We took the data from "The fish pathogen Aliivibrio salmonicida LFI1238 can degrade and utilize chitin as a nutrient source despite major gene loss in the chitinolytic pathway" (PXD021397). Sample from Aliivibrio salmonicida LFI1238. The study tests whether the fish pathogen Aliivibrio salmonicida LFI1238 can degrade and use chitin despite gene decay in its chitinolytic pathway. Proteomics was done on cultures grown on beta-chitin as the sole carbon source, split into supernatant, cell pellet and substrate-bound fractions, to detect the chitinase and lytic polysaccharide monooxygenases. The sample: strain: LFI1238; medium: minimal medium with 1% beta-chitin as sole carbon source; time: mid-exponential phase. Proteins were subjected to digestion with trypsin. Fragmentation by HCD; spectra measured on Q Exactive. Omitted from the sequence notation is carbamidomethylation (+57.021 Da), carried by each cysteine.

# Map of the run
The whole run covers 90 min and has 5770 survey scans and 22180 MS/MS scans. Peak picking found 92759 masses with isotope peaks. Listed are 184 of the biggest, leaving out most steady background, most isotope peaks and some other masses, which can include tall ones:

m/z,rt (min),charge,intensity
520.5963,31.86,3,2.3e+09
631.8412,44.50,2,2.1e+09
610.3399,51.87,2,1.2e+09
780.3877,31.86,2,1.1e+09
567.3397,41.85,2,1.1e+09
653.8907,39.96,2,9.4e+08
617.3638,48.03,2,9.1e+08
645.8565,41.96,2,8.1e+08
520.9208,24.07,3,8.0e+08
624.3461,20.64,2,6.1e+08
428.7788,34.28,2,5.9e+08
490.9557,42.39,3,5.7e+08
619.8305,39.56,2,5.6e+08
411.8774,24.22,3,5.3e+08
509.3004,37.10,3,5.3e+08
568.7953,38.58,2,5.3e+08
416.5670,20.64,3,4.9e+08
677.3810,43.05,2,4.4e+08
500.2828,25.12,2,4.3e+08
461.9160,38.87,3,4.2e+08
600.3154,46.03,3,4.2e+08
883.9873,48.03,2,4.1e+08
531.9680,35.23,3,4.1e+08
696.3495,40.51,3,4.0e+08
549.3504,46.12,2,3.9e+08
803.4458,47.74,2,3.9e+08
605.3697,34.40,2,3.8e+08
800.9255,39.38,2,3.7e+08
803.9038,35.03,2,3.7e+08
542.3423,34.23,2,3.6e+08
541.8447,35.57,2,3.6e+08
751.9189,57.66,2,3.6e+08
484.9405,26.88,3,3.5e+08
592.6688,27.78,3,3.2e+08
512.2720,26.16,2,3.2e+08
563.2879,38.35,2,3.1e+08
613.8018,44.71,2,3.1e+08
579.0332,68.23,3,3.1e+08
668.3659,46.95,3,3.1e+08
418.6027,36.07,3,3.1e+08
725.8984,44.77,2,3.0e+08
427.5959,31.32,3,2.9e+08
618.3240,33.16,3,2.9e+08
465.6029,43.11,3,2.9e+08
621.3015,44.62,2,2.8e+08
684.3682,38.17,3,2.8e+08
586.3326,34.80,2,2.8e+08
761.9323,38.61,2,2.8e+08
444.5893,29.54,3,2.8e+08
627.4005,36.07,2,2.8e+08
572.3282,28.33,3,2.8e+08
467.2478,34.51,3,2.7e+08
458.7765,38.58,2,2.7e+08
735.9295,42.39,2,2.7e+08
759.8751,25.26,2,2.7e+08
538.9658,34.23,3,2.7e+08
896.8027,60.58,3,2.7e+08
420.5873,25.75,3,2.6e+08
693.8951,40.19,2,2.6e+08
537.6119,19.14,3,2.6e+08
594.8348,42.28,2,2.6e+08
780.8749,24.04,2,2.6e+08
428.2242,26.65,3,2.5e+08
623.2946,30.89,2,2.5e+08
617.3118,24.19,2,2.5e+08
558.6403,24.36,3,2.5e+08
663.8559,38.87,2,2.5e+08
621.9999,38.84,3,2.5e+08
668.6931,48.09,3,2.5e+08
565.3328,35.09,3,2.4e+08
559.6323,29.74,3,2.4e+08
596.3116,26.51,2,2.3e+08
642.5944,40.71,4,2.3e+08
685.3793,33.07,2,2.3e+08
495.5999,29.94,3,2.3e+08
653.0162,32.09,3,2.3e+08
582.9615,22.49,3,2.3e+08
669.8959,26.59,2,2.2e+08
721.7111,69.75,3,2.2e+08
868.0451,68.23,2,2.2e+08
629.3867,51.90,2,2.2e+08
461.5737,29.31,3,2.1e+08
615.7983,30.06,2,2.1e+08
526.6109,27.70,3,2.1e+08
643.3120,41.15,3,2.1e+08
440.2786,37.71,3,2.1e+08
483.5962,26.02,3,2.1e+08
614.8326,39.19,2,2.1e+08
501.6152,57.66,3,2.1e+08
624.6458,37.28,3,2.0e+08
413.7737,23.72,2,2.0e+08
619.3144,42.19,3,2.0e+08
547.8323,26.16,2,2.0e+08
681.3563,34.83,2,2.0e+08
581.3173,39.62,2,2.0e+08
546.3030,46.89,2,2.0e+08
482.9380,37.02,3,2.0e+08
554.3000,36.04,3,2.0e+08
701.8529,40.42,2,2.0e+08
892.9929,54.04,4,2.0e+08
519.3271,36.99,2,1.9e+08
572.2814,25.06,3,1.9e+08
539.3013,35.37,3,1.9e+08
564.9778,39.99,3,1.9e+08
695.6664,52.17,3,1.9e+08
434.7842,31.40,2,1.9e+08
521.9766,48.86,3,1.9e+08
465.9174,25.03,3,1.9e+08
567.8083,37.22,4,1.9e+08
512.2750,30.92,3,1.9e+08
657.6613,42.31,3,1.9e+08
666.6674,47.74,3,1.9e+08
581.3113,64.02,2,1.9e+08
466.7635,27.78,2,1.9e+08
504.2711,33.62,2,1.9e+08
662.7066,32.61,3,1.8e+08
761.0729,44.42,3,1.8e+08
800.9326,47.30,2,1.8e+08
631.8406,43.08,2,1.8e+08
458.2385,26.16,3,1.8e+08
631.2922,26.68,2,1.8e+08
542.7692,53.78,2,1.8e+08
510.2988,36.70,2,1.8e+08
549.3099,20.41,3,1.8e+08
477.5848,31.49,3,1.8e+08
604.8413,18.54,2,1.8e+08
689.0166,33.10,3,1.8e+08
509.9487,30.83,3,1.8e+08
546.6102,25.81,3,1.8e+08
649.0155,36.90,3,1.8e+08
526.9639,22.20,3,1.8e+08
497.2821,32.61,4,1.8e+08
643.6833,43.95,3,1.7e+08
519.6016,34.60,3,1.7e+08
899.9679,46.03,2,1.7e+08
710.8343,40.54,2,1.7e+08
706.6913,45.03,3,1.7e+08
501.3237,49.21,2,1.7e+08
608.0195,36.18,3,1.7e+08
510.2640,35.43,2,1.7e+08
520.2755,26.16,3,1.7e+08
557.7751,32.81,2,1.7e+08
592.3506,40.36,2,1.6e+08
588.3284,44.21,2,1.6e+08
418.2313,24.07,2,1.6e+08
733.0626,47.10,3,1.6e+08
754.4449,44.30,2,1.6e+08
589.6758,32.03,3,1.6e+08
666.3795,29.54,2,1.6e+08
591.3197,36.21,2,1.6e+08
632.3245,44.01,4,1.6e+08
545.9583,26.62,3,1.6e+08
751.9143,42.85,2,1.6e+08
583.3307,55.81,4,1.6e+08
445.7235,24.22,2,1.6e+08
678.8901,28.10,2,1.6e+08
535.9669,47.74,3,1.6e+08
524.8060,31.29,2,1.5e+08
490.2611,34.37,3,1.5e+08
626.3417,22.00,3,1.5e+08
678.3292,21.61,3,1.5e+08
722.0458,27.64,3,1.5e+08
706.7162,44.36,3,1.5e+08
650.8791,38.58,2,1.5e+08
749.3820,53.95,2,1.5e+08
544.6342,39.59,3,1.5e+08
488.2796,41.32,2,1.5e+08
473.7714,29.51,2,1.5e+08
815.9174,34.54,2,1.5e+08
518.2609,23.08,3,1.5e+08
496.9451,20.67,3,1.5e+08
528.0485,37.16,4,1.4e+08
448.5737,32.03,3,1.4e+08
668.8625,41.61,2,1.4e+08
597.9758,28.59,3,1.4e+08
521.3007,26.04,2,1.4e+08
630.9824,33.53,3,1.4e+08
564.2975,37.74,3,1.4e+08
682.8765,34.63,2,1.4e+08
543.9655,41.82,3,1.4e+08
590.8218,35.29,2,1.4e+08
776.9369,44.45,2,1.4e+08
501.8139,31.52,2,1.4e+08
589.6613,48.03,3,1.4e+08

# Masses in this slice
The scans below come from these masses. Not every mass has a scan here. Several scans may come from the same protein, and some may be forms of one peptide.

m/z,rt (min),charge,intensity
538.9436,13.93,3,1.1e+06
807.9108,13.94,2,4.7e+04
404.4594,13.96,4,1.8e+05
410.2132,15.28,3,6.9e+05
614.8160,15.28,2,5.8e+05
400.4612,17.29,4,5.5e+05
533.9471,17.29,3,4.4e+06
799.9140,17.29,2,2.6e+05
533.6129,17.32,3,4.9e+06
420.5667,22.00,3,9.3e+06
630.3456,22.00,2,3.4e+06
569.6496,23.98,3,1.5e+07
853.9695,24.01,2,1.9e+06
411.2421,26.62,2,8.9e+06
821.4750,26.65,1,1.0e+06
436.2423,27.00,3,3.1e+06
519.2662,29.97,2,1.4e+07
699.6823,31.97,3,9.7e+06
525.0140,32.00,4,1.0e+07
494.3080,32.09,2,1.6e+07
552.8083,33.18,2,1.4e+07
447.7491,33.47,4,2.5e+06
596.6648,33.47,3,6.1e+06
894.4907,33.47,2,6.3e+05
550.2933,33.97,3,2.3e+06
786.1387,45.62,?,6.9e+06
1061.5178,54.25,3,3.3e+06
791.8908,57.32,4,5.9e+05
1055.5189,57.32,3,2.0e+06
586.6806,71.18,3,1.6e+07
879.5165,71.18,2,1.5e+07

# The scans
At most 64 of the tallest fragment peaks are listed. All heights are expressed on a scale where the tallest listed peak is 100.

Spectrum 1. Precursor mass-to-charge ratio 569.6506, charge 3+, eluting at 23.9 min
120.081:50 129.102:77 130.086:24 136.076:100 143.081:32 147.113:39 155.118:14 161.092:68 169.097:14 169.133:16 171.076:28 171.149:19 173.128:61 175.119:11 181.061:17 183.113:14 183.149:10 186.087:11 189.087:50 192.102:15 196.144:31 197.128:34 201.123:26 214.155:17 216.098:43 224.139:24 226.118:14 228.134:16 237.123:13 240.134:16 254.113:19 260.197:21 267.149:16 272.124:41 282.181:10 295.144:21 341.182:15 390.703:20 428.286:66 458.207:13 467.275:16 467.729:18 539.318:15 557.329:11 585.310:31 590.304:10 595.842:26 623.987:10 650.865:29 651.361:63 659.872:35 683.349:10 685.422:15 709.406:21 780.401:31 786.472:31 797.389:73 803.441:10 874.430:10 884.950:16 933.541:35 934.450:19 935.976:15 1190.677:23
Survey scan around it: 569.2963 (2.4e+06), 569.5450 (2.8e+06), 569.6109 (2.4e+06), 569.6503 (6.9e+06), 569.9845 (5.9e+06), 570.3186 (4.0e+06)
Fragment annotation: 147.113: y1 | 260.197: y2 | 428.286: y4 | 557.329: y5 | 685.422: y6 | 786.472: y7 | 933.541: y8 | 467.275: y8 2+ | 1190.677: y11 | 595.842: y11 2+ | 659.872: y12 2+ | 709.406: y13 2+ | 803.441: y15 2+ | 189.087: b2 | 129.102: y1-H2O | 130.086: y1-NH3 | 539.318: y5-H2O | 650.865: y12-H2O 2+ | 651.361: y12-NH3 2+ | 171.076: b2-H2O | 272.124: b3-H2O | 161.092: a2 | 169.097: int PA | 173.128: int TV-CO | 183.113: int TV-H2O | 186.087: int QG | 201.123: int TV | 228.134: int VQ | 282.181: int PAI | 120.081: Imm-F
Candidate sequences: {"TSTVQGSIFTKEPAIK": 0.99}
Protein: Anthranilate synthase component 1 (trpE, B6EJA7)

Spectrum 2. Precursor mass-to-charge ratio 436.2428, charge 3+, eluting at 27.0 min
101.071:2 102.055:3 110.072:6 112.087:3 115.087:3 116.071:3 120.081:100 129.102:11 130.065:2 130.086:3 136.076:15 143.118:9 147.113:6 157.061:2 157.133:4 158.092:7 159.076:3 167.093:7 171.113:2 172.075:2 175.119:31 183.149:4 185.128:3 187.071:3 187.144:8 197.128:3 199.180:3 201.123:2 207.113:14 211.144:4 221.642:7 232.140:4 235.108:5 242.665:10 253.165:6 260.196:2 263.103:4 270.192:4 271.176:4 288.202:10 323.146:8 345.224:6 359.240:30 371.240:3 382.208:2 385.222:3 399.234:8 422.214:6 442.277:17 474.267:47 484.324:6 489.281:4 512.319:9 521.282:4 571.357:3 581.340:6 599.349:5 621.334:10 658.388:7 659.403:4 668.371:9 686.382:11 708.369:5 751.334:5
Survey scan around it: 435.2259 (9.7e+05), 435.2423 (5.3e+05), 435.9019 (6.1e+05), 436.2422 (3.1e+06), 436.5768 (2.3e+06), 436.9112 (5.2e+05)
Fragment annotation: 175.119: y1 | 288.202: y2 | 359.240: y3 | 474.267: y4 | 621.334: y5 | 708.369: y6 | 270.192: b2 | 399.234: b3 | 512.319: b4 | 599.349: b5 | 686.382: b6 | 158.092: y1-NH3 | 271.176: y2-NH3 | 253.165: b2-NH3 | 382.208: b3-NH3 | 581.340: b5-H2O | 668.371: b6-H2O | 371.240: a3 | 484.324: a4 | 571.357: a5 | 658.388: a6 | 157.133: int AL-CO | 159.076: int DA-CO | 185.128: int AL | 187.071: int DA | 201.123: int LS | 207.113: int SF-CO | 235.108: int SF | 263.103: int FD | 102.055: Imm-E | 112.087: Imm-R-NH3 | 120.081: Imm-F
Candidate sequences: {"LRELSSFDALR": 0.99}
Protein: Anthranilate synthase component 1 (trpE, B6EJA7)

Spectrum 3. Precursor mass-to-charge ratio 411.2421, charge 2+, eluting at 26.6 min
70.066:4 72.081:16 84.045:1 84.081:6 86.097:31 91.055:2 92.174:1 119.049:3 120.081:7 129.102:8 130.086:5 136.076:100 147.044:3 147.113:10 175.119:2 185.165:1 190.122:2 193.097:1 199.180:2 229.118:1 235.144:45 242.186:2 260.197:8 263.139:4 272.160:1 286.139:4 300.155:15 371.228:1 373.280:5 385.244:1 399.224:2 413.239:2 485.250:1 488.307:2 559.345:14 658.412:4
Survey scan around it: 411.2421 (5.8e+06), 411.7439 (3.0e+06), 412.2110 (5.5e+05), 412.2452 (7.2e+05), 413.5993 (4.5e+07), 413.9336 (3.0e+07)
Fragment annotation: 147.113: y1 | 260.197: y2 | 373.280: y3 | 488.307: y4 | 559.345: y5 | 658.412: y6 | 263.139: b2 | 129.102: y1-H2O | 130.086: y1-NH3 | 242.186: y2-H2O | 235.144: a2 | 229.118: int DL | 286.139: int VAD | 300.155: int ADL | 399.224: int VADL | 413.239: int ADLL | 72.081: Imm-V | 84.081: Imm-K-NH3 | 86.097: Imm-L/I | 136.076: Imm-Y
Candidate sequences: {"YVADLLK": 0.99}
Protein: Anthranilate synthase component 1 (trpE, B6EJA7)

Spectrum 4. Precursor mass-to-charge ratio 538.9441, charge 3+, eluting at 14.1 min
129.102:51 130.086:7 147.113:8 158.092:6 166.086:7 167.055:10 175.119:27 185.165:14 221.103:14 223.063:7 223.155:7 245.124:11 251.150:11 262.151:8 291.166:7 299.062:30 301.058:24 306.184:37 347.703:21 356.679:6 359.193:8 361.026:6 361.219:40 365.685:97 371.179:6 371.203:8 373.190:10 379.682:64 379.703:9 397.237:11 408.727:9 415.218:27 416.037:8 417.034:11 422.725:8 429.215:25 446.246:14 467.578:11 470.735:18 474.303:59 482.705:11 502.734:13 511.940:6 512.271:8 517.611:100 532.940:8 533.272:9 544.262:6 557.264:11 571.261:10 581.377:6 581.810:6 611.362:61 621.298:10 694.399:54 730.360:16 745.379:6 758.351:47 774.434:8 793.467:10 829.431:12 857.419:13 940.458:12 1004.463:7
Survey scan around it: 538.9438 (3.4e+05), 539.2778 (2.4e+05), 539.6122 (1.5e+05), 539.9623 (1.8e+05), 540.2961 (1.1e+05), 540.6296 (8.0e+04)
Fragment annotation: 175.119: y1 | 262.151: y2 | 361.219: y3 | 474.303: y4 | 611.362: y5 | 306.184: y5 2+ | 379.703: y6 2+ | 467.578: y11 3+ | 371.203: b3 | 621.298: b5 | 758.351: b6 | 379.682: b6 2+ | 857.419: b7 | 429.215: b7 2+ | 1004.463: b8 | 502.734: b8 2+ | 571.261: b9 2+ | 158.092: y1-NH3 | 245.124: y2-NH3 | 694.399: y6-CH4SO | 347.703: y6-CH4SO 2+ | 793.467: y7-CH4SO | 940.458: b8-CH4SO | 730.360: a6 | 829.431: a7 | 517.611: precursor-CH4SO 3+ | 532.940: precursor-H2O 3+ | 533.272: precursor-NH3 3+ | 544.262: int RYSH
Candidate sequences: {"VDRYSHVM[Oxidation]HLVSR": 0.99}
Protein: Anthranilate synthase component 1 (trpE, B6EJA7)

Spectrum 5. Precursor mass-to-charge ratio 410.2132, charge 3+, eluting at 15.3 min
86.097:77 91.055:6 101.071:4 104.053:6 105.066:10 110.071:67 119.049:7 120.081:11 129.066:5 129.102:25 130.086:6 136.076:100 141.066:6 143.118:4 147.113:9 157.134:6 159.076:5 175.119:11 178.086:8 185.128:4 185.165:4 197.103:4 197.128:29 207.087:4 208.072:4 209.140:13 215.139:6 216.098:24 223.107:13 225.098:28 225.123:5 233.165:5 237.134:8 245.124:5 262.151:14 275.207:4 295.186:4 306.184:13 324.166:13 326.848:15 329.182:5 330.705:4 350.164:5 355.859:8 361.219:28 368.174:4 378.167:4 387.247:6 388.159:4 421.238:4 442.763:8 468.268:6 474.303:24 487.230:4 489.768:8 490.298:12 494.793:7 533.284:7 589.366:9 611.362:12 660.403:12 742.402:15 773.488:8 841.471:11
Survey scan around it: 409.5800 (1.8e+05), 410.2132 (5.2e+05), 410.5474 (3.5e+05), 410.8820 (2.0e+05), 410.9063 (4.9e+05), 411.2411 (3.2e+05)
Against scan 4, the neutral mass is about 386.19 Da lighter. Recurring here: that scan's y1, y2, y3, y4, y5 and y5 2+. Shifted by that mass, divided by the ion's charge: scan 4's b9 2+ to 378.167 (b6 2+ here).
Fragment annotation: 175.119: y1 | 262.151: y2 | 361.219: y3 | 474.303: y4 | 611.362: y5 | 306.184: y5 2+ | 742.402: y6 | 841.471: y7 | 421.238: y7 2+ | 489.768: y8 2+ | 326.848: y8 3+ | 533.284: y9 2+ | 355.859: y9 3+ | 388.159: b3 | 487.230: b4 | 378.167: b6 2+ | 245.124: y2-NH3 | 223.107: a2 | 197.103: int SH-CO | 207.087: int SH-H2O | 209.140: int HV-CO | 225.098: int SH | 237.134: int HV | 324.166: int SHV | 368.174: int HVM | 86.097: Imm-L/I | 104.053: Imm-M | 110.071: Imm-H | 136.076: Imm-Y
Candidate sequences: {"YSHVMHLVSR": 0.99}
Protein: Anthranilate synthase component 1 (trpE, B6EJA7)
Probably co-isolated: ELSQLAVSQKK [z=3] - 147.113: y1 | 275.207: y2 | 490.298: y4 | 589.366: y5 | 660.403: y6 | 773.488: y7

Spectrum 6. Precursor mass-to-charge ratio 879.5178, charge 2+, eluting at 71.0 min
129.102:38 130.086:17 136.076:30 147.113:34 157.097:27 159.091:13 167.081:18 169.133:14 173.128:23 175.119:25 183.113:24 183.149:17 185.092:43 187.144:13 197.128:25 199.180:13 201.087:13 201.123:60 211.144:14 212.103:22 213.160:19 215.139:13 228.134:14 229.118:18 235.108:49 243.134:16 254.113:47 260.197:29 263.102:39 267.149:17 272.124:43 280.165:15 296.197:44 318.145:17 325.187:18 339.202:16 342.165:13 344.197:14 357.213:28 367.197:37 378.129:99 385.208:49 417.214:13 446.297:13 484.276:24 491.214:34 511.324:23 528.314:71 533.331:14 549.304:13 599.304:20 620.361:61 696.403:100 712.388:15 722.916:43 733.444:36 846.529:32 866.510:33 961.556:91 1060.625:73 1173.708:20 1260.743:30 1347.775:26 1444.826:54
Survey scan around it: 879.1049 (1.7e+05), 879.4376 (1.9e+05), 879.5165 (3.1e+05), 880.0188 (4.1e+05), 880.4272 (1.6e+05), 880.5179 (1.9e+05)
Fragment annotation: 147.113: y1 | 260.197: y2 | 446.297: y4 | 533.331: y5 | 620.361: y6 | 733.444: y7 | 846.529: y8 | 961.556: y9 | 1060.625: y10 | 1173.708: y11 | 1260.743: y12 | 1347.775: y13 | 1444.826: y14 | 722.916: y14 2+ | 201.123: b2 | 129.102: y1-H2O | 130.086: y1-NH3 | 183.113: b2-H2O | 296.197: b3-H2O | 173.128: a2 | 254.113: int PSS-H2O | 272.124: int PSS | 385.208: int SLPS | 484.276: int PSSLV | 599.304: int PSSLVD
Candidate sequences: {"LSLPSSLVDLISSSVLK": 0.99}
Protein: Anthranilate synthase component 1 (trpE, B6EJA7)

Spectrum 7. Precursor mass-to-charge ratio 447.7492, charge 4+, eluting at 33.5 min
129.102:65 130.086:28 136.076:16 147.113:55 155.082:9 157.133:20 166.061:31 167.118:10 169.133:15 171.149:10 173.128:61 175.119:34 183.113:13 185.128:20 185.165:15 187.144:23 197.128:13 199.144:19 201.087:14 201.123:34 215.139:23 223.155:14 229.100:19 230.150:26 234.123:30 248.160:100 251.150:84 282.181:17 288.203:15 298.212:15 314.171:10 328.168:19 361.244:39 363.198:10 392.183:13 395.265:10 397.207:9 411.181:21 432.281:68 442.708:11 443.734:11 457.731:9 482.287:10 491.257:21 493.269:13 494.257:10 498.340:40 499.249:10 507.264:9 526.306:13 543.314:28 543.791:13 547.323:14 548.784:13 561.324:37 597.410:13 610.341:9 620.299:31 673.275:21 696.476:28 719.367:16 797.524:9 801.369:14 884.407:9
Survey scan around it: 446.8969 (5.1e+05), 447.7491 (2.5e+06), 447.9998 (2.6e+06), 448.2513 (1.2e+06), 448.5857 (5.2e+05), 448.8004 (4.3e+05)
Fragment annotation: 147.113: y1 | 248.160: y2 | 361.244: y3 | 432.281: y4 | 561.324: y5 | 251.150: b2 | 411.181: b3 | 673.275: b5 | 801.369: b6 | 457.731: b7 2+ | 507.264: b8 2+ | 129.102: y1-H2O | 130.086: y1-NH3 | 230.150: y2-H2O | 543.314: y5-H2O | 392.183: b6-H2O 2+ | 548.784: b9-H2O 2+ | 223.155: a2 | 314.171: int LEA
Candidate sequences: {"IHCFDKIVTLEALTK": 0.99}
Protein: Anthranilate synthase component 1 (trpE, B6EJA7)

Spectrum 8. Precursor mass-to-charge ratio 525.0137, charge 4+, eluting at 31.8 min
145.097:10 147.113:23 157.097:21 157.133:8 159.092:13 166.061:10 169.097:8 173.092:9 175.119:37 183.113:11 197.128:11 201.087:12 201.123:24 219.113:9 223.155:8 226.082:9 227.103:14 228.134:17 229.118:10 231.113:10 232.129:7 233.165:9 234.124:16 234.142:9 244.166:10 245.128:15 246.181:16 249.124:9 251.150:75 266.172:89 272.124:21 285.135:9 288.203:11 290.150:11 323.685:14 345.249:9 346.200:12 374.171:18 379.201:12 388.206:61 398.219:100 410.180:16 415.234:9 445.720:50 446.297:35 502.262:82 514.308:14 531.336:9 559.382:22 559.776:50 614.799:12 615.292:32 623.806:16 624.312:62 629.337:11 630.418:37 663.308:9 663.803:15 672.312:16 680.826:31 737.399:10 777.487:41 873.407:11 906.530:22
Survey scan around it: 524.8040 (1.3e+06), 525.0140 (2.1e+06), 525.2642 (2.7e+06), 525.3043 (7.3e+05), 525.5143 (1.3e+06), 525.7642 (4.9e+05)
Fragment annotation: 175.119: y1 | 288.203: y2 | 531.336: y4 | 266.172: y4 2+ | 323.685: y5 2+ | 388.206: y6 2+ | 445.720: y7 2+ | 502.262: y8 2+ | 559.776: y9 2+ | 623.806: y10 2+ | 680.826: y11 2+ | 251.150: b2 | 398.219: b3 | 624.312: b5 | 737.399: b6 | 514.308: y4-NH3 | 629.337: y5-NH3 | 379.201: y6-H2O 2+ | 873.407: y7-NH3 | 614.799: y10-H2O 2+ | 615.292: y10-NH3 2+ | 672.312: y11-NH3 2+ | 223.155: a2 | 201.123: int DL-CO | 227.103: int PE | 228.134: int IN | 229.118: int DL | 245.128: int FP | 285.135: int HF | 374.171: int FPE
Candidate sequences: {"LHFPEINQDLDEDSRLR": 0.99}
Protein: Anthranilate synthase component 1 (trpE, B6EJA7)
Probably co-isolated: AAEFAITVVK [z=2] - 147.113: y1 | 246.181: y2 | 272.124: b3 | 345.249: y3 | 446.297: y4 | 559.382: y5 | 630.418: y6 | 777.487: y7 | 906.530: y8

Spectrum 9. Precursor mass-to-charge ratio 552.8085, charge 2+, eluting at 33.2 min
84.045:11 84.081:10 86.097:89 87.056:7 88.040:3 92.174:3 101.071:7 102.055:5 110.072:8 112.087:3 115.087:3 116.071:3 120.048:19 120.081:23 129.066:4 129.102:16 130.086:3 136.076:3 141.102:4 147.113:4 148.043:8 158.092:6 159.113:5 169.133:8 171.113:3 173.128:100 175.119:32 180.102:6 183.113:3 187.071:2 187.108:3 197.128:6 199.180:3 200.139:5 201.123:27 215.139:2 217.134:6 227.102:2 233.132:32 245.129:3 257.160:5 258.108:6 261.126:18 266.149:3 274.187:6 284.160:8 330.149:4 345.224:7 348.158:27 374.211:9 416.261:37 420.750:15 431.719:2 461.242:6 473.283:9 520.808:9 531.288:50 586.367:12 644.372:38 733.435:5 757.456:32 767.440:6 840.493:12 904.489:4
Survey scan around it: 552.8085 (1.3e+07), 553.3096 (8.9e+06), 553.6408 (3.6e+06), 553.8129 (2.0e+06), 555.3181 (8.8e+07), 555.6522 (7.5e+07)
Fragment annotation: 175.119: y1 | 274.187: y2 | 345.224: y3 | 416.261: y4 | 531.288: y5 | 266.149: y5 2+ | 644.372: y6 | 757.456: y7 | 904.489: y8 | 201.123: b2 | 348.158: b3 | 461.242: b4 | 158.092: y1-NH3 | 257.160: y2-NH3 | 840.493: y8-CH4SO | 183.113: b2-H2O | 284.160: b3-CH4SO | 330.149: b3-H2O | 173.128: a2 | 520.808: precursor-CH4SO 2+ | 171.113: int AV | 187.071: int DA | 233.132: int LM[Oxidation]-CO | 258.108: int DAA | 261.126: int LM[Oxidation] | 374.211: int LM[Oxidation]L | 86.097: Imm-L/I | 88.040: Imm-D | 112.087: Imm-R-NH3
Candidate sequences: {"SLM[Oxidation]LIDAAVR": 0.99}
Protein: Anthranilate synthase component 1 (trpE, B6EJA7)

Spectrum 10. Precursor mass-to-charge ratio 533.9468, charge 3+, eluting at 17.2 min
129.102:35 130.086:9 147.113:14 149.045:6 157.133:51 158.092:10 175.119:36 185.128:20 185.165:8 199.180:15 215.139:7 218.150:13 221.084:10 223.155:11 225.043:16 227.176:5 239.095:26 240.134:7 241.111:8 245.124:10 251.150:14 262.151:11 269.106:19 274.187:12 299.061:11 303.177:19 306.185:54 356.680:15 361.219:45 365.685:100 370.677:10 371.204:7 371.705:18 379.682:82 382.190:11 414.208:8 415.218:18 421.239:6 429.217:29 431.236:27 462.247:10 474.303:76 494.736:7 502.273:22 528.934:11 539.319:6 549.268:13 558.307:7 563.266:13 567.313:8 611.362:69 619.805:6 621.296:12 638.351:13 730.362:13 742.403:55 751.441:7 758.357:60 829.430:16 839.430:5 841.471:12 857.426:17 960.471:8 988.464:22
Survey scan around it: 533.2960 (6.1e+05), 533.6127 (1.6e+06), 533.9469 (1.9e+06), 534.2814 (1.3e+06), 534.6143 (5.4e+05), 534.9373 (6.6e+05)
Fragment annotation: 175.119: y1 | 262.151: y2 | 361.219: y3 | 474.303: y4 | 611.362: y5 | 306.185: y5 2+ | 742.403: y6 | 371.705: y6 2+ | 841.471: y7 | 421.239: y7 2+ | 462.247: y11 3+ | 371.204: b3 | 621.296: b5 | 758.357: b6 | 379.682: b6 2+ | 857.426: b7 | 429.217: b7 2+ | 988.464: b8 | 494.736: b8 2+ | 563.266: b9 2+ | 619.805: b10 2+ | 158.092: y1-NH3 | 245.124: y2-NH3 | 370.677: b6-H2O 2+ | 730.362: a6 | 829.430: a7 | 960.471: a8 | 223.155: int HL-CO | 241.111: int MH-CO | 251.150: int HL | 269.106: int MH | 382.190: int MHL
Candidate sequences: {"VDRYSHVMHLVSR as its M+1 isotope": 0.99}
Protein: Anthranilate synthase component 1 (trpE, B6EJA7)

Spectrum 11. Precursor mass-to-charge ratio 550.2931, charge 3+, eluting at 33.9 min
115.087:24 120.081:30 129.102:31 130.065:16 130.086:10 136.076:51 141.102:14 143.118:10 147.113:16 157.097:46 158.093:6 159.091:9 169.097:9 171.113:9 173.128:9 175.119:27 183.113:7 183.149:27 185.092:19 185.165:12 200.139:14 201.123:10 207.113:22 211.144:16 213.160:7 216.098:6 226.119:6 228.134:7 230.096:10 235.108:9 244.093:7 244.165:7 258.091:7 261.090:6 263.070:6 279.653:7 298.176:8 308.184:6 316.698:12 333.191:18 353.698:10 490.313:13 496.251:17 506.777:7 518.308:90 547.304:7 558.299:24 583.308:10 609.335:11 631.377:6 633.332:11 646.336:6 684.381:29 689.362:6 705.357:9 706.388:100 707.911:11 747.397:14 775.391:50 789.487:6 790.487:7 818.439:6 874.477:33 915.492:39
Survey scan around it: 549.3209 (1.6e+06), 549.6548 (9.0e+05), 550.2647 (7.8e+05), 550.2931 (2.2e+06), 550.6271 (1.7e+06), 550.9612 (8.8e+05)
Fragment annotation: 175.119: y1 | 496.251: y4 | 609.335: y5 | 706.388: y6 | 353.698: y6 2+ | 874.477: y8 | 518.308: b4 | 308.184: b5 2+ | 775.391: b6 | 158.093: y1-NH3 | 689.362: y6-NH3 | 490.313: a4 | 747.397: a6 | 141.102: int PA-CO | 169.097: int PA | 173.128: int LS-CO | 183.113: int LS-H2O | 183.149: int LP-CO | 201.123: int LS | 207.113: int AY-CO | 211.144: int LP | 230.096: int PC-CO | 235.108: int AY | 258.091: int PC | 298.176: int PLS | 120.081: Imm-F | 136.076: Imm-Y
Candidate sequences: {"RFTLPCPAPLSAYR": 0.99}
Protein: Anthranilate synthase component 1 (trpE, B6EJA7)

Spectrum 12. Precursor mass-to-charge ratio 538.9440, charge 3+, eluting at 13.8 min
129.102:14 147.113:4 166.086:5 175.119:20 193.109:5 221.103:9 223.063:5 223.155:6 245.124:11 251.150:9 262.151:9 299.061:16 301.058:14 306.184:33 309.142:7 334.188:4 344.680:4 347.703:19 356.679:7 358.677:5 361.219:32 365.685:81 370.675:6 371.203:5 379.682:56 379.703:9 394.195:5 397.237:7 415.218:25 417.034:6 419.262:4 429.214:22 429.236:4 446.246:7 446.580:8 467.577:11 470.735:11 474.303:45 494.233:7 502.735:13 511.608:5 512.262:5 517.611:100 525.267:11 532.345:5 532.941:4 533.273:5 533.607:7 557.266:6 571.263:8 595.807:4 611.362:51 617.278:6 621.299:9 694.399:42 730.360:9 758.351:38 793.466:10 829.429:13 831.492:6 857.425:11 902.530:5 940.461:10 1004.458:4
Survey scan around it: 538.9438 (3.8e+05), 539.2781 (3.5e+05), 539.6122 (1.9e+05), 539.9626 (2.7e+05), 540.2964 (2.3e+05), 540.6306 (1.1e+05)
Same precursor as scan 4 and at about the same time. The peaks in common include that scan's y1, y2, y3, y4, y5, y5 2+, y6 2+ and y11 3+.
Fragment annotation: 175.119: y1 | 262.151: y2 | 361.219: y3 | 474.303: y4 | 611.362: y5 | 306.184: y5 2+ | 379.703: y6 2+ | 429.236: y7 2+ | 467.577: y11 3+ | 371.203: b3 | 621.299: b5 | 758.351: b6 | 379.682: b6 2+ | 857.425: b7 | 429.214: b7 2+ | 1004.458: b8 | 502.735: b8 2+ | 571.263: b9 2+ | 245.124: y2-NH3 | 694.399: y6-CH4SO | 347.703: y6-CH4SO 2+ | 793.466: y7-CH4SO | 397.237: y7-CH4SO 2+ | 370.675: b6-H2O 2+ | 940.461: b8-CH4SO | 730.360: a6 | 829.429: a7 | 517.611: precursor-CH4SO 3+ | 532.941: precursor-H2O 3+ | 533.273: precursor-NH3 3+ | 223.155: int HL-CO | 251.150: int HL | 533.607: precursor-NH3 3+ 13C
Candidate sequences: {"VDRYSHVM[Oxidation]HLVSR": 0.99}
Protein: Anthranilate synthase component 1 (trpE, B6EJA7)

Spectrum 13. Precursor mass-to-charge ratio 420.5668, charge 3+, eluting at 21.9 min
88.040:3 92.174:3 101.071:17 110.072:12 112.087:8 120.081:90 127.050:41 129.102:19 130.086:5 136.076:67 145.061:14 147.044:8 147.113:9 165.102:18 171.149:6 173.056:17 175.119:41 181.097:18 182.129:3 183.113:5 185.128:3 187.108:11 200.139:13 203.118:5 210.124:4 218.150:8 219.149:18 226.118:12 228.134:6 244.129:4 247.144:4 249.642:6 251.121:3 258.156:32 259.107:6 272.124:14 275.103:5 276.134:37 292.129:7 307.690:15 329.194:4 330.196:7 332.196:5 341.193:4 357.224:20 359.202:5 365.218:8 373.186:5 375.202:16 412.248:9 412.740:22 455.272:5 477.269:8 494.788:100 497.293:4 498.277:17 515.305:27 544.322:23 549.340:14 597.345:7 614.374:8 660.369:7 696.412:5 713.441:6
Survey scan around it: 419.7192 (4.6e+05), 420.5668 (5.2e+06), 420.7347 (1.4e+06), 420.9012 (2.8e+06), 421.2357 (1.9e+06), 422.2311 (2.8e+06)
Fragment annotation: 175.119: y1 | 515.305: y4 | 258.156: y4 2+ | 614.374: y5 | 307.690: y5 2+ | 713.441: y6 | 357.224: y6 2+ | 494.788: y8 2+ | 330.196: y8 3+ | 544.322: y9 2+ | 173.056: b2 | 272.124: b3 | 497.293: y4-H2O | 498.277: y4-NH3 | 249.642: y4-NH3 2+ | 597.345: y5-NH3 | 696.412: y6-NH3 | 412.248: y7-H2O 2+ | 412.740: y7-NH3 2+ | 145.061: a2 | 244.129: a3 | 200.139: int QV-CO | 219.149: int VF-CO | 228.134: int QV | 247.144: int VF | 276.134: int FQ | 341.193: int PSR | 375.202: int VFQ | 88.040: Imm-D | 101.071: Imm-Q | 112.087: Imm-R-NH3 | 120.081: Imm-F
Candidate sequences: {"GDVFQVVPSRR": 0.99}
Protein: Anthranilate synthase component 1 (trpE, B6EJA7)

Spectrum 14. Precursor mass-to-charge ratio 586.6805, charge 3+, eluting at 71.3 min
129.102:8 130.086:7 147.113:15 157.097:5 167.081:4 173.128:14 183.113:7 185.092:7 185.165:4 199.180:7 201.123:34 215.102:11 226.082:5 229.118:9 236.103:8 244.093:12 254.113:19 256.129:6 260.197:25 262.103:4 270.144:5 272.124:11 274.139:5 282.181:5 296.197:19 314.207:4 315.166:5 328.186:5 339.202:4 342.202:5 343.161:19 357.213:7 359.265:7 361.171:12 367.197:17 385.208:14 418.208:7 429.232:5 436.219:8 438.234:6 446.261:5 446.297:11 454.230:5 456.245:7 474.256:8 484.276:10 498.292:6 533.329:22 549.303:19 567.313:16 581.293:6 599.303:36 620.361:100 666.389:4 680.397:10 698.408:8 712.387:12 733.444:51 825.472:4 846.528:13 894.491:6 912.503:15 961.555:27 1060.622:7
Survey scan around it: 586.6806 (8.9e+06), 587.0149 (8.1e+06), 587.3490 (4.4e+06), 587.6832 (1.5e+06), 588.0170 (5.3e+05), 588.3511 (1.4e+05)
Same neutral mass as scan 6, at another charge and at about the same time. Shared peaks include that scan's y2, y4, y5, y6, y7, y8, y9 and y10.
Fragment annotation: 147.113: y1 | 260.197: y2 | 359.265: y3 | 446.297: y4 | 533.329: y5 | 620.361: y6 | 733.444: y7 | 846.528: y8 | 961.555: y9 | 1060.622: y10 | 201.123: b2 | 314.207: b3 | 498.292: b5 | 698.408: b7 | 912.503: b9 | 129.102: y1-H2O | 130.086: y1-NH3 | 183.113: b2-H2O | 296.197: b3-H2O | 567.313: b6-H2O | 680.397: b7-H2O | 894.491: b9-H2O | 173.128: a2 | 157.097: int PS-CO | 167.081: int PS-H2O | 185.092: int PS | 215.102: int VD | 229.118: int DL | 244.093: int SSS-H2O | 254.113: int PSS-H2O | 256.129: int SSV-H2O | 262.103: int SSS | 272.124: int PSS | 274.139: int SSV | 328.186: int LVD | 342.202: int DLI | 361.171: int SSSV | 385.208: int SLPS | 429.232: int DLIS | 484.276: int PSSLV | 599.303: int PSSLVD
Candidate sequences: {"LSLPSSLVDLISSSVLK": 0.99}
Protein: Anthranilate synthase component 1 (trpE, B6EJA7)

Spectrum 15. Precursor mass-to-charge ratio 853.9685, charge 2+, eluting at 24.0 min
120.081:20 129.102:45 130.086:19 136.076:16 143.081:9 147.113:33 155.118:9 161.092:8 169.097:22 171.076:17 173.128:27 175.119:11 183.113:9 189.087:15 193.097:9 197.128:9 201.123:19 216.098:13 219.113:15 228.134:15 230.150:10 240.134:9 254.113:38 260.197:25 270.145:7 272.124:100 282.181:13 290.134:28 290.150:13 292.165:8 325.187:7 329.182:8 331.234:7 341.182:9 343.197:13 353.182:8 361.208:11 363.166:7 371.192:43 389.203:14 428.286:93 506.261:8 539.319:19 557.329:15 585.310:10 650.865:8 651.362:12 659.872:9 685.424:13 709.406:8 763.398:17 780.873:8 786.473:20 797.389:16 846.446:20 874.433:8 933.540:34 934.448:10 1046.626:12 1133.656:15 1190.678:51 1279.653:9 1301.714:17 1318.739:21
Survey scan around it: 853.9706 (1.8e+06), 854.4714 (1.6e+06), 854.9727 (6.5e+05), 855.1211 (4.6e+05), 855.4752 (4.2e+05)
The same neutral mass as scan 1, in a different charge state and at about the same time. Recurring here: that scan's y4, y5, y6, y7, y8, y11, y12 2+ and y13 2+.
Fragment annotation: 147.113: y1 | 260.197: y2 | 331.234: y3 | 428.286: y4 | 557.329: y5 | 685.424: y6 | 786.473: y7 | 933.540: y8 | 1046.626: y9 | 1133.656: y10 | 1190.678: y11 | 1318.739: y12 | 659.872: y12 2+ | 709.406: y13 2+ | 189.087: b2 | 290.134: b3 | 389.203: b4 | 1279.653: b12 | 129.102: y1-H2O | 130.086: y1-NH3 | 539.319: y5-H2O | 1301.714: y12-NH3 | 650.865: y12-H2O 2+ | 651.362: y12-NH3 2+ | 171.076: b2-H2O | 272.124: b3-H2O | 371.192: b4-H2O | 161.092: a2 | 361.208: a4 | 169.097: int PA | 173.128: int TV-CO | 183.113: int TV-H2O | 201.123: int TV | 228.134: int VQ | 230.150: int TK | 282.181: int PAI | 329.182: int TVQ | 506.261: int FTKE | 120.081: Imm-F
Candidate sequences: {"TSTVQGSIFTKEPAIK": 0.99}
Protein: Anthranilate synthase component 1 (trpE, B6EJA7)

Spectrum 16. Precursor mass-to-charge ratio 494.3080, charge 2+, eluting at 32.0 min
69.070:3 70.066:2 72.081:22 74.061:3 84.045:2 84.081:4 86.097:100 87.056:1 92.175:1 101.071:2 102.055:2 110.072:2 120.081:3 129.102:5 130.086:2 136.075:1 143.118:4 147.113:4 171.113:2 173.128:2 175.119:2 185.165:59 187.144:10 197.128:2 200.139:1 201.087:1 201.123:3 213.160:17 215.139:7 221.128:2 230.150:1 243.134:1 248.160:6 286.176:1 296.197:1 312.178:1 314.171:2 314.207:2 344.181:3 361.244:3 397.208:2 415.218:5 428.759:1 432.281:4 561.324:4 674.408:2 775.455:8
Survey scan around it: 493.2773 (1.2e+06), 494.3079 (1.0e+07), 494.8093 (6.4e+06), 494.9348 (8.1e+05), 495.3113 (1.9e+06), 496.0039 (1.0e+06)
Against scan 7, the neutral mass is about 800.37 Da lighter. The peaks in common include that scan's y1, y2, y3, y4 and y5.
Fragment annotation: 147.113: y1 | 248.160: y2 | 361.244: y3 | 432.281: y4 | 561.324: y5 | 674.408: y6 | 775.455: y7 | 213.160: b2 | 314.207: b3 | 129.102: y1-H2O | 130.086: y1-NH3 | 230.150: y2-H2O | 428.759: y8-H2O 2+ | 296.197: b3-H2O | 185.165: a2 | 173.128: int VT-CO | 187.144: int TL-CO | 197.128: int TL-H2O | 201.087: int EA | 201.123: int VT | 215.139: int TL | 243.134: int LE | 286.176: int ALT | 314.171: int LEA | 344.181: int TLE | 415.218: int TLEA | 72.081: Imm-V | 74.061: Imm-T | 84.045: Imm-E-H2O | 84.081: Imm-K-NH3 | 86.097: Imm-L/I | 102.055: Imm-E
Candidate sequences: {"IVTLEALTK": 0.99}
Protein: Anthranilate synthase component 1 (trpE, B6EJA7)

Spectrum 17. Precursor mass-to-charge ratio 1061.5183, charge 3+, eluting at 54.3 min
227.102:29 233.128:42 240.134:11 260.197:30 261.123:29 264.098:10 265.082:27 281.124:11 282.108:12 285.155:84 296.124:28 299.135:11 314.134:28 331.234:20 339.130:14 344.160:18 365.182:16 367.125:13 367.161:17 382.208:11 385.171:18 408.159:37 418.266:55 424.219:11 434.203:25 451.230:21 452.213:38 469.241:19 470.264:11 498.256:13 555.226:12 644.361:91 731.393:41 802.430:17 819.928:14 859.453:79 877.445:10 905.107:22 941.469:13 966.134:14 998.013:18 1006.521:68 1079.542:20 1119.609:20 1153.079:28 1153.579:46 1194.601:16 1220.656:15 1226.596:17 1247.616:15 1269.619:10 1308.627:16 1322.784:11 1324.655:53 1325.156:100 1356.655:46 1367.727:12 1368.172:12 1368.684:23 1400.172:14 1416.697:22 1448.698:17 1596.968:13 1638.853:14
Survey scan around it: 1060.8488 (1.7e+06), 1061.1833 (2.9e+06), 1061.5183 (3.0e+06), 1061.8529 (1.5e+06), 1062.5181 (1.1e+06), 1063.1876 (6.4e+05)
Fragment annotation: 260.197: y2 | 331.234: y3 | 418.266: y4 | 644.361: y6 | 731.393: y7 | 802.430: y8 | 859.453: y9 | 1006.521: y10 | 1119.609: y11 | 1220.656: y12 | 1367.727: y13 | 1638.853: y15 | 819.928: y15 2+ | 877.445: y16 2+ | 941.469: y17 2+ | 998.013: y18 2+ | 1079.542: y19 2+ | 1153.079: y20 2+ | 1226.596: y21 2+ | 1356.655: y23 2+ | 1400.172: y24 2+ | 1448.698: y25 2+ | 966.134: y25 3+ | 285.155: b3 | 382.208: b4 | 469.241: b5 | 1194.601: y21-CH4SO 2+ | 1324.655: y23-CH4SO 2+ | 1368.172: y24-CH4SO 2+ | 1416.697: y25-CH4SO 2+ | 365.182: b4-NH3 | 451.230: b5-H2O | 452.213: b5-NH3 | 1308.627: b23-H2O 2+ | 227.102: int PE | 233.128: int PY-CO | 261.123: int PY | 281.124: int NPS-H2O | 296.124: int SPE-H2O | 299.135: int NPS | 314.134: int SPE | 385.171: int ASPE | 408.159: int PYM[Oxidation] | 498.256: int PESAL | 555.226: int PYM[Oxidation]F | 1153.579: y20 2+ 13C | 1325.156: y23-CH4SO 2+ 13C | 1368.684: y24-CH4SO 2+ 13C
Candidate sequences: {"IGNPSPYM[Oxidation]FYLQDRDFTLFGASPESALK as its M+2 isotope": 0.99}
Protein: Anthranilate synthase component 1 (trpE, B6EJA7)

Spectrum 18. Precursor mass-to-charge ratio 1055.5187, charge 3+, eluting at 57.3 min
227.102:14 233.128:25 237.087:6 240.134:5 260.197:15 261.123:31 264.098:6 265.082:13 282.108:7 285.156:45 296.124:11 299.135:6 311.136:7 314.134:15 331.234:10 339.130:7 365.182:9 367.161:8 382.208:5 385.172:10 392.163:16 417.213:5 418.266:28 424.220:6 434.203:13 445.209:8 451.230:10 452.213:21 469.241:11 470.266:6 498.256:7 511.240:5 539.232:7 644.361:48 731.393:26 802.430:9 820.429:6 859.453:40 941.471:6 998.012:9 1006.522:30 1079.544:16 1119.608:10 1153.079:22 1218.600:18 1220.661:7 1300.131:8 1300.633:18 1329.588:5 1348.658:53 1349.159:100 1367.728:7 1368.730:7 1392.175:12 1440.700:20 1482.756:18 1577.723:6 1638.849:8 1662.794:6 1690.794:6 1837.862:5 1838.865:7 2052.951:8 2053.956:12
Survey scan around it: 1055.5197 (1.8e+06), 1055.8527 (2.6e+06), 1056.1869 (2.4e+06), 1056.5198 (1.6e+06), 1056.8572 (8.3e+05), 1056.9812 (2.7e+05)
Fragment annotation: 260.197: y2 | 331.234: y3 | 418.266: y4 | 644.361: y6 | 731.393: y7 | 802.430: y8 | 859.453: y9 | 1006.522: y10 | 1119.608: y11 | 1220.661: y12 | 1367.728: y13 | 1482.756: y14 | 1638.849: y15 | 941.471: y17 2+ | 998.012: y18 2+ | 1079.544: y19 2+ | 1153.079: y20 2+ | 1218.600: y21 2+ | 1300.131: y22 2+ | 1348.658: y23 2+ | 1392.175: y24 2+ | 1440.700: y25 2+ | 285.156: b3 | 382.208: b4 | 469.241: b5 | 365.182: b4-NH3 | 451.230: b5-H2O | 452.213: b5-NH3 | 227.102: int PE | 233.128: int PY-CO | 261.123: int PY | 296.124: int SPE-H2O | 299.135: int NPS | 314.134: int SPE | 385.172: int ASPE | 392.163: int PYM | 445.209: int PSPY | 498.256: int PESAL | 539.232: int PYMF | 1300.633: y22 2+ 13C | 1349.159: y23 2+ 13C | 1368.730: y13 13C
Candidate sequences: {"IGNPSPYMFYLQDRDFTLFGASPESALK": 0.99}
Protein: Anthranilate synthase component 1 (trpE, B6EJA7)

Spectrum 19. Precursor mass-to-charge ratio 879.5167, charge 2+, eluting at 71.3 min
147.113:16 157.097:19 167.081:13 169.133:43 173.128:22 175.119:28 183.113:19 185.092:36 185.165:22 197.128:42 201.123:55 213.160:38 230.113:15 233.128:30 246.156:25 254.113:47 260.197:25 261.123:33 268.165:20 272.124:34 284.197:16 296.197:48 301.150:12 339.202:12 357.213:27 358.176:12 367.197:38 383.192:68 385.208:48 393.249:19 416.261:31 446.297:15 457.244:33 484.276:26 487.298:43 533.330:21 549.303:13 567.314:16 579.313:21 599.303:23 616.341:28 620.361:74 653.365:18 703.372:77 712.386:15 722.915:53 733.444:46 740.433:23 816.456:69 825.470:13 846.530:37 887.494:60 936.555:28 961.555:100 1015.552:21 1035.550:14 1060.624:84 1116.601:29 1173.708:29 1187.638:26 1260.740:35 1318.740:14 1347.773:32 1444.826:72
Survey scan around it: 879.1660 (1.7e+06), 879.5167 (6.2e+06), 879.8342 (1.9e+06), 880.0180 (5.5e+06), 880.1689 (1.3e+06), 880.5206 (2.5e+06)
Same neutral mass as scan 14, in a different charge state and at about the same time. The peaks in common include that scan's y2, y4, y5, y6, y7, y8, y9 and y10.
Fragment annotation: 147.113: y1 | 260.197: y2 | 446.297: y4 | 533.330: y5 | 620.361: y6 | 733.444: y7 | 846.530: y8 | 961.555: y9 | 1060.624: y10 | 1173.708: y11 | 1260.740: y12 | 1347.773: y13 | 1444.826: y14 | 722.915: y14 2+ | 201.123: b2 | 183.113: b2-H2O | 296.197: b3-H2O | 393.249: b4-H2O | 567.314: b6-H2O | 173.128: a2 | 254.113: int PSS-H2O | 272.124: int PSS | 385.208: int SLPS | 484.276: int PSSLV | 599.303: int PSSLVD
Candidate sequences: {"LSLPSSLVDLISSSVLK": 0.99}
Protein: Anthranilate synthase component 1 (trpE, B6EJA7)

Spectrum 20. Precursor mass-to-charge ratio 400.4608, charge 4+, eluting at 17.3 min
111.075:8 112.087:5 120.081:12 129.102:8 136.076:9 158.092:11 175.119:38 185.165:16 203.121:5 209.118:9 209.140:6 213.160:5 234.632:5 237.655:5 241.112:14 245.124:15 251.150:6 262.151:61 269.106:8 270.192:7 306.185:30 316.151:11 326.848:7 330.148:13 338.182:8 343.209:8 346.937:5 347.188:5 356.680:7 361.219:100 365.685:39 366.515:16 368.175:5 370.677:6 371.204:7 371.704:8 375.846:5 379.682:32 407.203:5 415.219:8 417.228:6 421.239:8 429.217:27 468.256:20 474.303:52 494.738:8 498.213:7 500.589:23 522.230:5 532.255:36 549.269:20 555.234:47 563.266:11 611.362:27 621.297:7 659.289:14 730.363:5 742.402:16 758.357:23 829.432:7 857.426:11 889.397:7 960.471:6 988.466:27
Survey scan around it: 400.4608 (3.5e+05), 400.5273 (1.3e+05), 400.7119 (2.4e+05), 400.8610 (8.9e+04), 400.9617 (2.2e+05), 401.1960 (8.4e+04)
Relative to scan 12, the neutral mass is about 16.00 Da lighter. The peaks in common include scan 12's b7, b7 2+, y1, y2, y3, y4, y5 and y5 2+. Shifted by that mass, divided by the ion's charge: scan 12's b8 to 988.466, b8 2+ to 494.738, b9 2+ to 563.266, y6 2+ to 371.704, y7 2+ to 421.239.
Fragment annotation: 175.119: y1 | 262.151: y2 | 361.219: y3 | 474.303: y4 | 237.655: y4 2+ | 611.362: y5 | 306.185: y5 2+ | 742.402: y6 | 371.704: y6 2+ | 421.239: y7 2+ | 326.848: y8 3+ | 346.937: y11 4+ | 500.589: y12 3+ | 371.204: b3 | 621.297: b5 | 758.357: b6 | 379.682: b6 2+ | 857.426: b7 | 429.217: b7 2+ | 988.466: b8 | 494.738: b8 2+ | 563.266: b9 2+ | 375.846: b9 3+ | 158.092: y1-NH3 | 245.124: y2-NH3 | 370.677: b6-H2O 2+ | 343.209: a3 | 730.363: a6 | 829.432: a7 | 960.471: a8 | 185.165: int LV-CO | 213.160: int LV | 241.112: int MH-CO | 251.150: int HL | 269.106: int MH | 368.175: int HVM | 407.203: int RYS | 522.230: int DRYS | 112.087: Imm-R-NH3 | 136.076: Imm-Y | 347.188: y11 4+ 13C
Candidate sequences: {"VDRYSHVMHLVSR": 0.99}
Protein: Anthranilate synthase component 1 (trpE, B6EJA7)

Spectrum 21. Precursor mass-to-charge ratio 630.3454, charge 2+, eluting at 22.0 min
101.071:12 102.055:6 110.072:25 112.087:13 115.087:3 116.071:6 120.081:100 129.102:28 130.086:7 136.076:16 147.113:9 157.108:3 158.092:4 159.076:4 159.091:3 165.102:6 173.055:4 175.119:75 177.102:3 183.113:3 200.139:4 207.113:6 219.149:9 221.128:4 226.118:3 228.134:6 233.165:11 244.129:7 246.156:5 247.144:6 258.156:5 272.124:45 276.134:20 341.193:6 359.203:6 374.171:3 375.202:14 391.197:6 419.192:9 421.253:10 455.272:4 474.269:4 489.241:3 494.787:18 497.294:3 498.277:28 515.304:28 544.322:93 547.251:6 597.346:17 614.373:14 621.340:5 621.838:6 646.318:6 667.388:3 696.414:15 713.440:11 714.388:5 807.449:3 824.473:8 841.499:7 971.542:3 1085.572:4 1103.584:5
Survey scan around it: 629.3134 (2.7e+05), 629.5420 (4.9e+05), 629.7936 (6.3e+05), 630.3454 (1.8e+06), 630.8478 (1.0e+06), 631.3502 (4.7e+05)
The same neutral mass as scan 13, at another charge and at about the same time. Shared peaks include scan 13's b2, b3, y1, y4, y5, y6, y8 2+ and y9 2+.
Fragment annotation: 175.119: y1 | 515.304: y4 | 614.373: y5 | 713.440: y6 | 841.499: y7 | 421.253: y7 2+ | 494.787: y8 2+ | 544.322: y9 2+ | 173.055: b2 | 272.124: b3 | 419.192: b4 | 547.251: b5 | 646.318: b6 | 1085.572: b10 | 157.108: y1-H2O | 158.092: y1-NH3 | 497.294: y4-H2O | 498.277: y4-NH3 | 597.346: y5-NH3 | 696.414: y6-NH3 | 824.473: y7-NH3 | 971.542: y8-NH3 | 244.129: a3 | 391.197: a4 | 621.340: precursor-H2O 2+ | 621.838: precursor-NH3 2+ | 200.139: int QV-CO | 219.149: int VF-CO | 228.134: int QV | 247.144: int VF | 276.134: int FQ | 341.193: int PSR | 375.202: int VFQ | 474.269: int VFQV | 101.071: Imm-Q | 112.087: Imm-R-NH3 | 120.081: Imm-F
Candidate sequences: {"GDVFQVVPSRR": 0.99}
Protein: Anthranilate synthase component 1 (trpE, B6EJA7)

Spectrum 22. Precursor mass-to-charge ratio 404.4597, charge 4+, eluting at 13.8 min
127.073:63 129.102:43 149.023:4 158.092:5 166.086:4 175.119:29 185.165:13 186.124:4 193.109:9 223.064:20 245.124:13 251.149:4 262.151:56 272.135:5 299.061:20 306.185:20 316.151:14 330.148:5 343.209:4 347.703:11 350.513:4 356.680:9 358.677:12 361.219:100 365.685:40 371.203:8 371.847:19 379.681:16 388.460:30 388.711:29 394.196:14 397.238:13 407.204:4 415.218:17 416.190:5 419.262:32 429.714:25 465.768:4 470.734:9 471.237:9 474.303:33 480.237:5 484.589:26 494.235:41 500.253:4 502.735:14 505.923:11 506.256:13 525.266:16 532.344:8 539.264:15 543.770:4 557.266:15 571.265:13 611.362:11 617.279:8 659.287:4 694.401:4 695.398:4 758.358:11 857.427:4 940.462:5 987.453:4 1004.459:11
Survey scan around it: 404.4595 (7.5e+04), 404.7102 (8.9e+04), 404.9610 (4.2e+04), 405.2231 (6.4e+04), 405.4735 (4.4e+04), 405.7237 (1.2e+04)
Same neutral mass as scan 12, in a different charge state and at about the same time. Shared peaks include that scan's b8 2+, b9 2+, y1, y2, y3, y4, y5 and y5 2+.
Fragment annotation: 175.119: y1 | 262.151: y2 | 361.219: y3 | 474.303: y4 | 611.362: y5 | 306.185: y5 2+ | 505.923: y12 3+ | 371.203: b3 | 758.358: b6 | 379.681: b6 2+ | 857.427: b7 | 1004.459: b8 | 502.735: b8 2+ | 571.265: b9 2+ | 158.092: y1-NH3 | 245.124: y2-NH3 | 694.401: y6-CH4SO | 940.462: b8-CH4SO | 343.209: a3 | 388.460: precursor-CH4SO 4+ | 407.204: int RYS | 388.711: precursor-CH4SO 4+ 13C | 506.256: y12 3+ 13C
Candidate sequences: {"VDRYSHVM[Oxidation]HLVSR": 0.99}
Protein: Anthranilate synthase component 1 (trpE, B6EJA7)

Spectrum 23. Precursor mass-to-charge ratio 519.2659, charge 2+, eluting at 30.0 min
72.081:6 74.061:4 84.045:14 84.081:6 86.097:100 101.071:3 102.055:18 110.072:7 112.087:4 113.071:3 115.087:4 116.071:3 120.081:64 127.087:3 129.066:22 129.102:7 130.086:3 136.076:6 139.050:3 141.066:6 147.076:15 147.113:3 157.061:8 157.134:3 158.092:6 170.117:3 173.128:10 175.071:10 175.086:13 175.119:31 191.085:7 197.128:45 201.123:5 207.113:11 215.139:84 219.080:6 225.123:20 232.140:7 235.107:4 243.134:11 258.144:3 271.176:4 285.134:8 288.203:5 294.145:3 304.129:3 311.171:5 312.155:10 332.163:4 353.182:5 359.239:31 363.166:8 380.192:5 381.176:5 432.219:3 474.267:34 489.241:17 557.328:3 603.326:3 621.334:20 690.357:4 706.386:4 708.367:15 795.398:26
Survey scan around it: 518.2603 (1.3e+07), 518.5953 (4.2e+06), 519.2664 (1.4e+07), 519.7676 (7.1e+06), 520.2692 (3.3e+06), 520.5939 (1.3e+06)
Compared with scan 2, the neutral mass is about 269.19 Da lighter. Shared peaks include scan 2's y1, y2, y3, y4, y5 and y6. Shifted by that mass: that scan's b4 to 243.134 (b2 here).
Fragment annotation: 175.119: y1 | 288.203: y2 | 359.239: y3 | 474.267: y4 | 621.334: y5 | 311.171: y5 2+ | 708.367: y6 | 795.398: y7 | 243.134: b2 | 158.092: y1-NH3 | 271.176: y2-NH3 | 603.326: y5-H2O | 690.357: y6-H2O | 225.123: b2-H2O | 312.155: b3-H2O | 102.055: a1 | 215.139: a2 | 147.076: int SS-CO | 157.061: int SS-H2O | 173.128: int LS-CO | 175.071: int SS | 201.123: int LS | 207.113: int SF-CO | 235.107: int SF | 84.045: Imm-E-H2O | 86.097: Imm-L/I | 112.087: Imm-R-NH3 | 120.081: Imm-F
Candidate sequences: {"ELSSFDALR": 0.99}
Protein: Anthranilate synthase component 1 (trpE, B6EJA7)

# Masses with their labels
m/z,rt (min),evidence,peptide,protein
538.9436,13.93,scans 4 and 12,VDRYSHVM[Oxidation]HLVSR,trpE
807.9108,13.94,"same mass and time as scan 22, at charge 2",VDRYSHVM[Oxidation]HLVSR,trpE
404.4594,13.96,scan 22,VDRYSHVM[Oxidation]HLVSR,trpE
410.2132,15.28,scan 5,YSHVMHLVSR,trpE
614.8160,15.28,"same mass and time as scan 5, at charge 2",YSHVMHLVSR,trpE
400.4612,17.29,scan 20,VDRYSHVMHLVSR,trpE
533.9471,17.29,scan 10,VDRYSHVMHLVSR as its M+1 isotope,trpE
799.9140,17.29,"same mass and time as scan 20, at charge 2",VDRYSHVMHLVSR,trpE
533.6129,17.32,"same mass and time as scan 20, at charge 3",VDRYSHVMHLVSR,trpE
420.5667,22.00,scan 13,GDVFQVVPSRR,trpE
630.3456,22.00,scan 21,GDVFQVVPSRR,trpE
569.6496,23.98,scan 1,TSTVQGSIFTKEPAIK,trpE
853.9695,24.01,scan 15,TSTVQGSIFTKEPAIK,trpE
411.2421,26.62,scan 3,YVADLLK,trpE
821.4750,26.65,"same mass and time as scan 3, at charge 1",YVADLLK,trpE
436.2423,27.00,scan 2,LRELSSFDALR,trpE
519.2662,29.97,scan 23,ELSSFDALR,trpE
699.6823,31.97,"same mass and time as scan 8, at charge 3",LHFPEINQDLDEDSRLR,trpE
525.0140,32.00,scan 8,LHFPEINQDLDEDSRLR,trpE
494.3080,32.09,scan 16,IVTLEALTK,trpE
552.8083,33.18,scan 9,SLM[Oxidation]LIDAAVR,trpE
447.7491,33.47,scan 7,IHCFDKIVTLEALTK,trpE
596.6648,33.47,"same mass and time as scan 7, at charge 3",IHCFDKIVTLEALTK,trpE
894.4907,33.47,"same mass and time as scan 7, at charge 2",IHCFDKIVTLEALTK,trpE
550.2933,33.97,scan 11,RFTLPCPAPLSAYR,trpE
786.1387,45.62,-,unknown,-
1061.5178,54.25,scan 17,IGNPSPYM[Oxidation]FYLQDRDFTLFGASPESALK as its M+2 isotope,trpE
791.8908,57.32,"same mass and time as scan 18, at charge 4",IGNPSPYMFYLQDRDFTLFGASPESALK,trpE
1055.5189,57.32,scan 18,IGNPSPYMFYLQDRDFTLFGASPESALK,trpE
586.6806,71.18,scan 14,LSLPSSLVDLISSSVLK,trpE
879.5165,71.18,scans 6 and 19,LSLPSSLVDLISSSVLK,trpE

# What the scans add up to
- Scans 1, 2, 3, 4, 5, 6, 7, 8, 9, 10, 11, 12, 13, 14, 15, 16, 17, 18, 19, 20, 21, 22 and 23: 14 peptides of Anthranilate synthase component 1 (trpE, B6EJA7). These scans cover residues 72-96, 107-149, 211-226, 280-303, 307-334 and 404-423 of its 545 residues.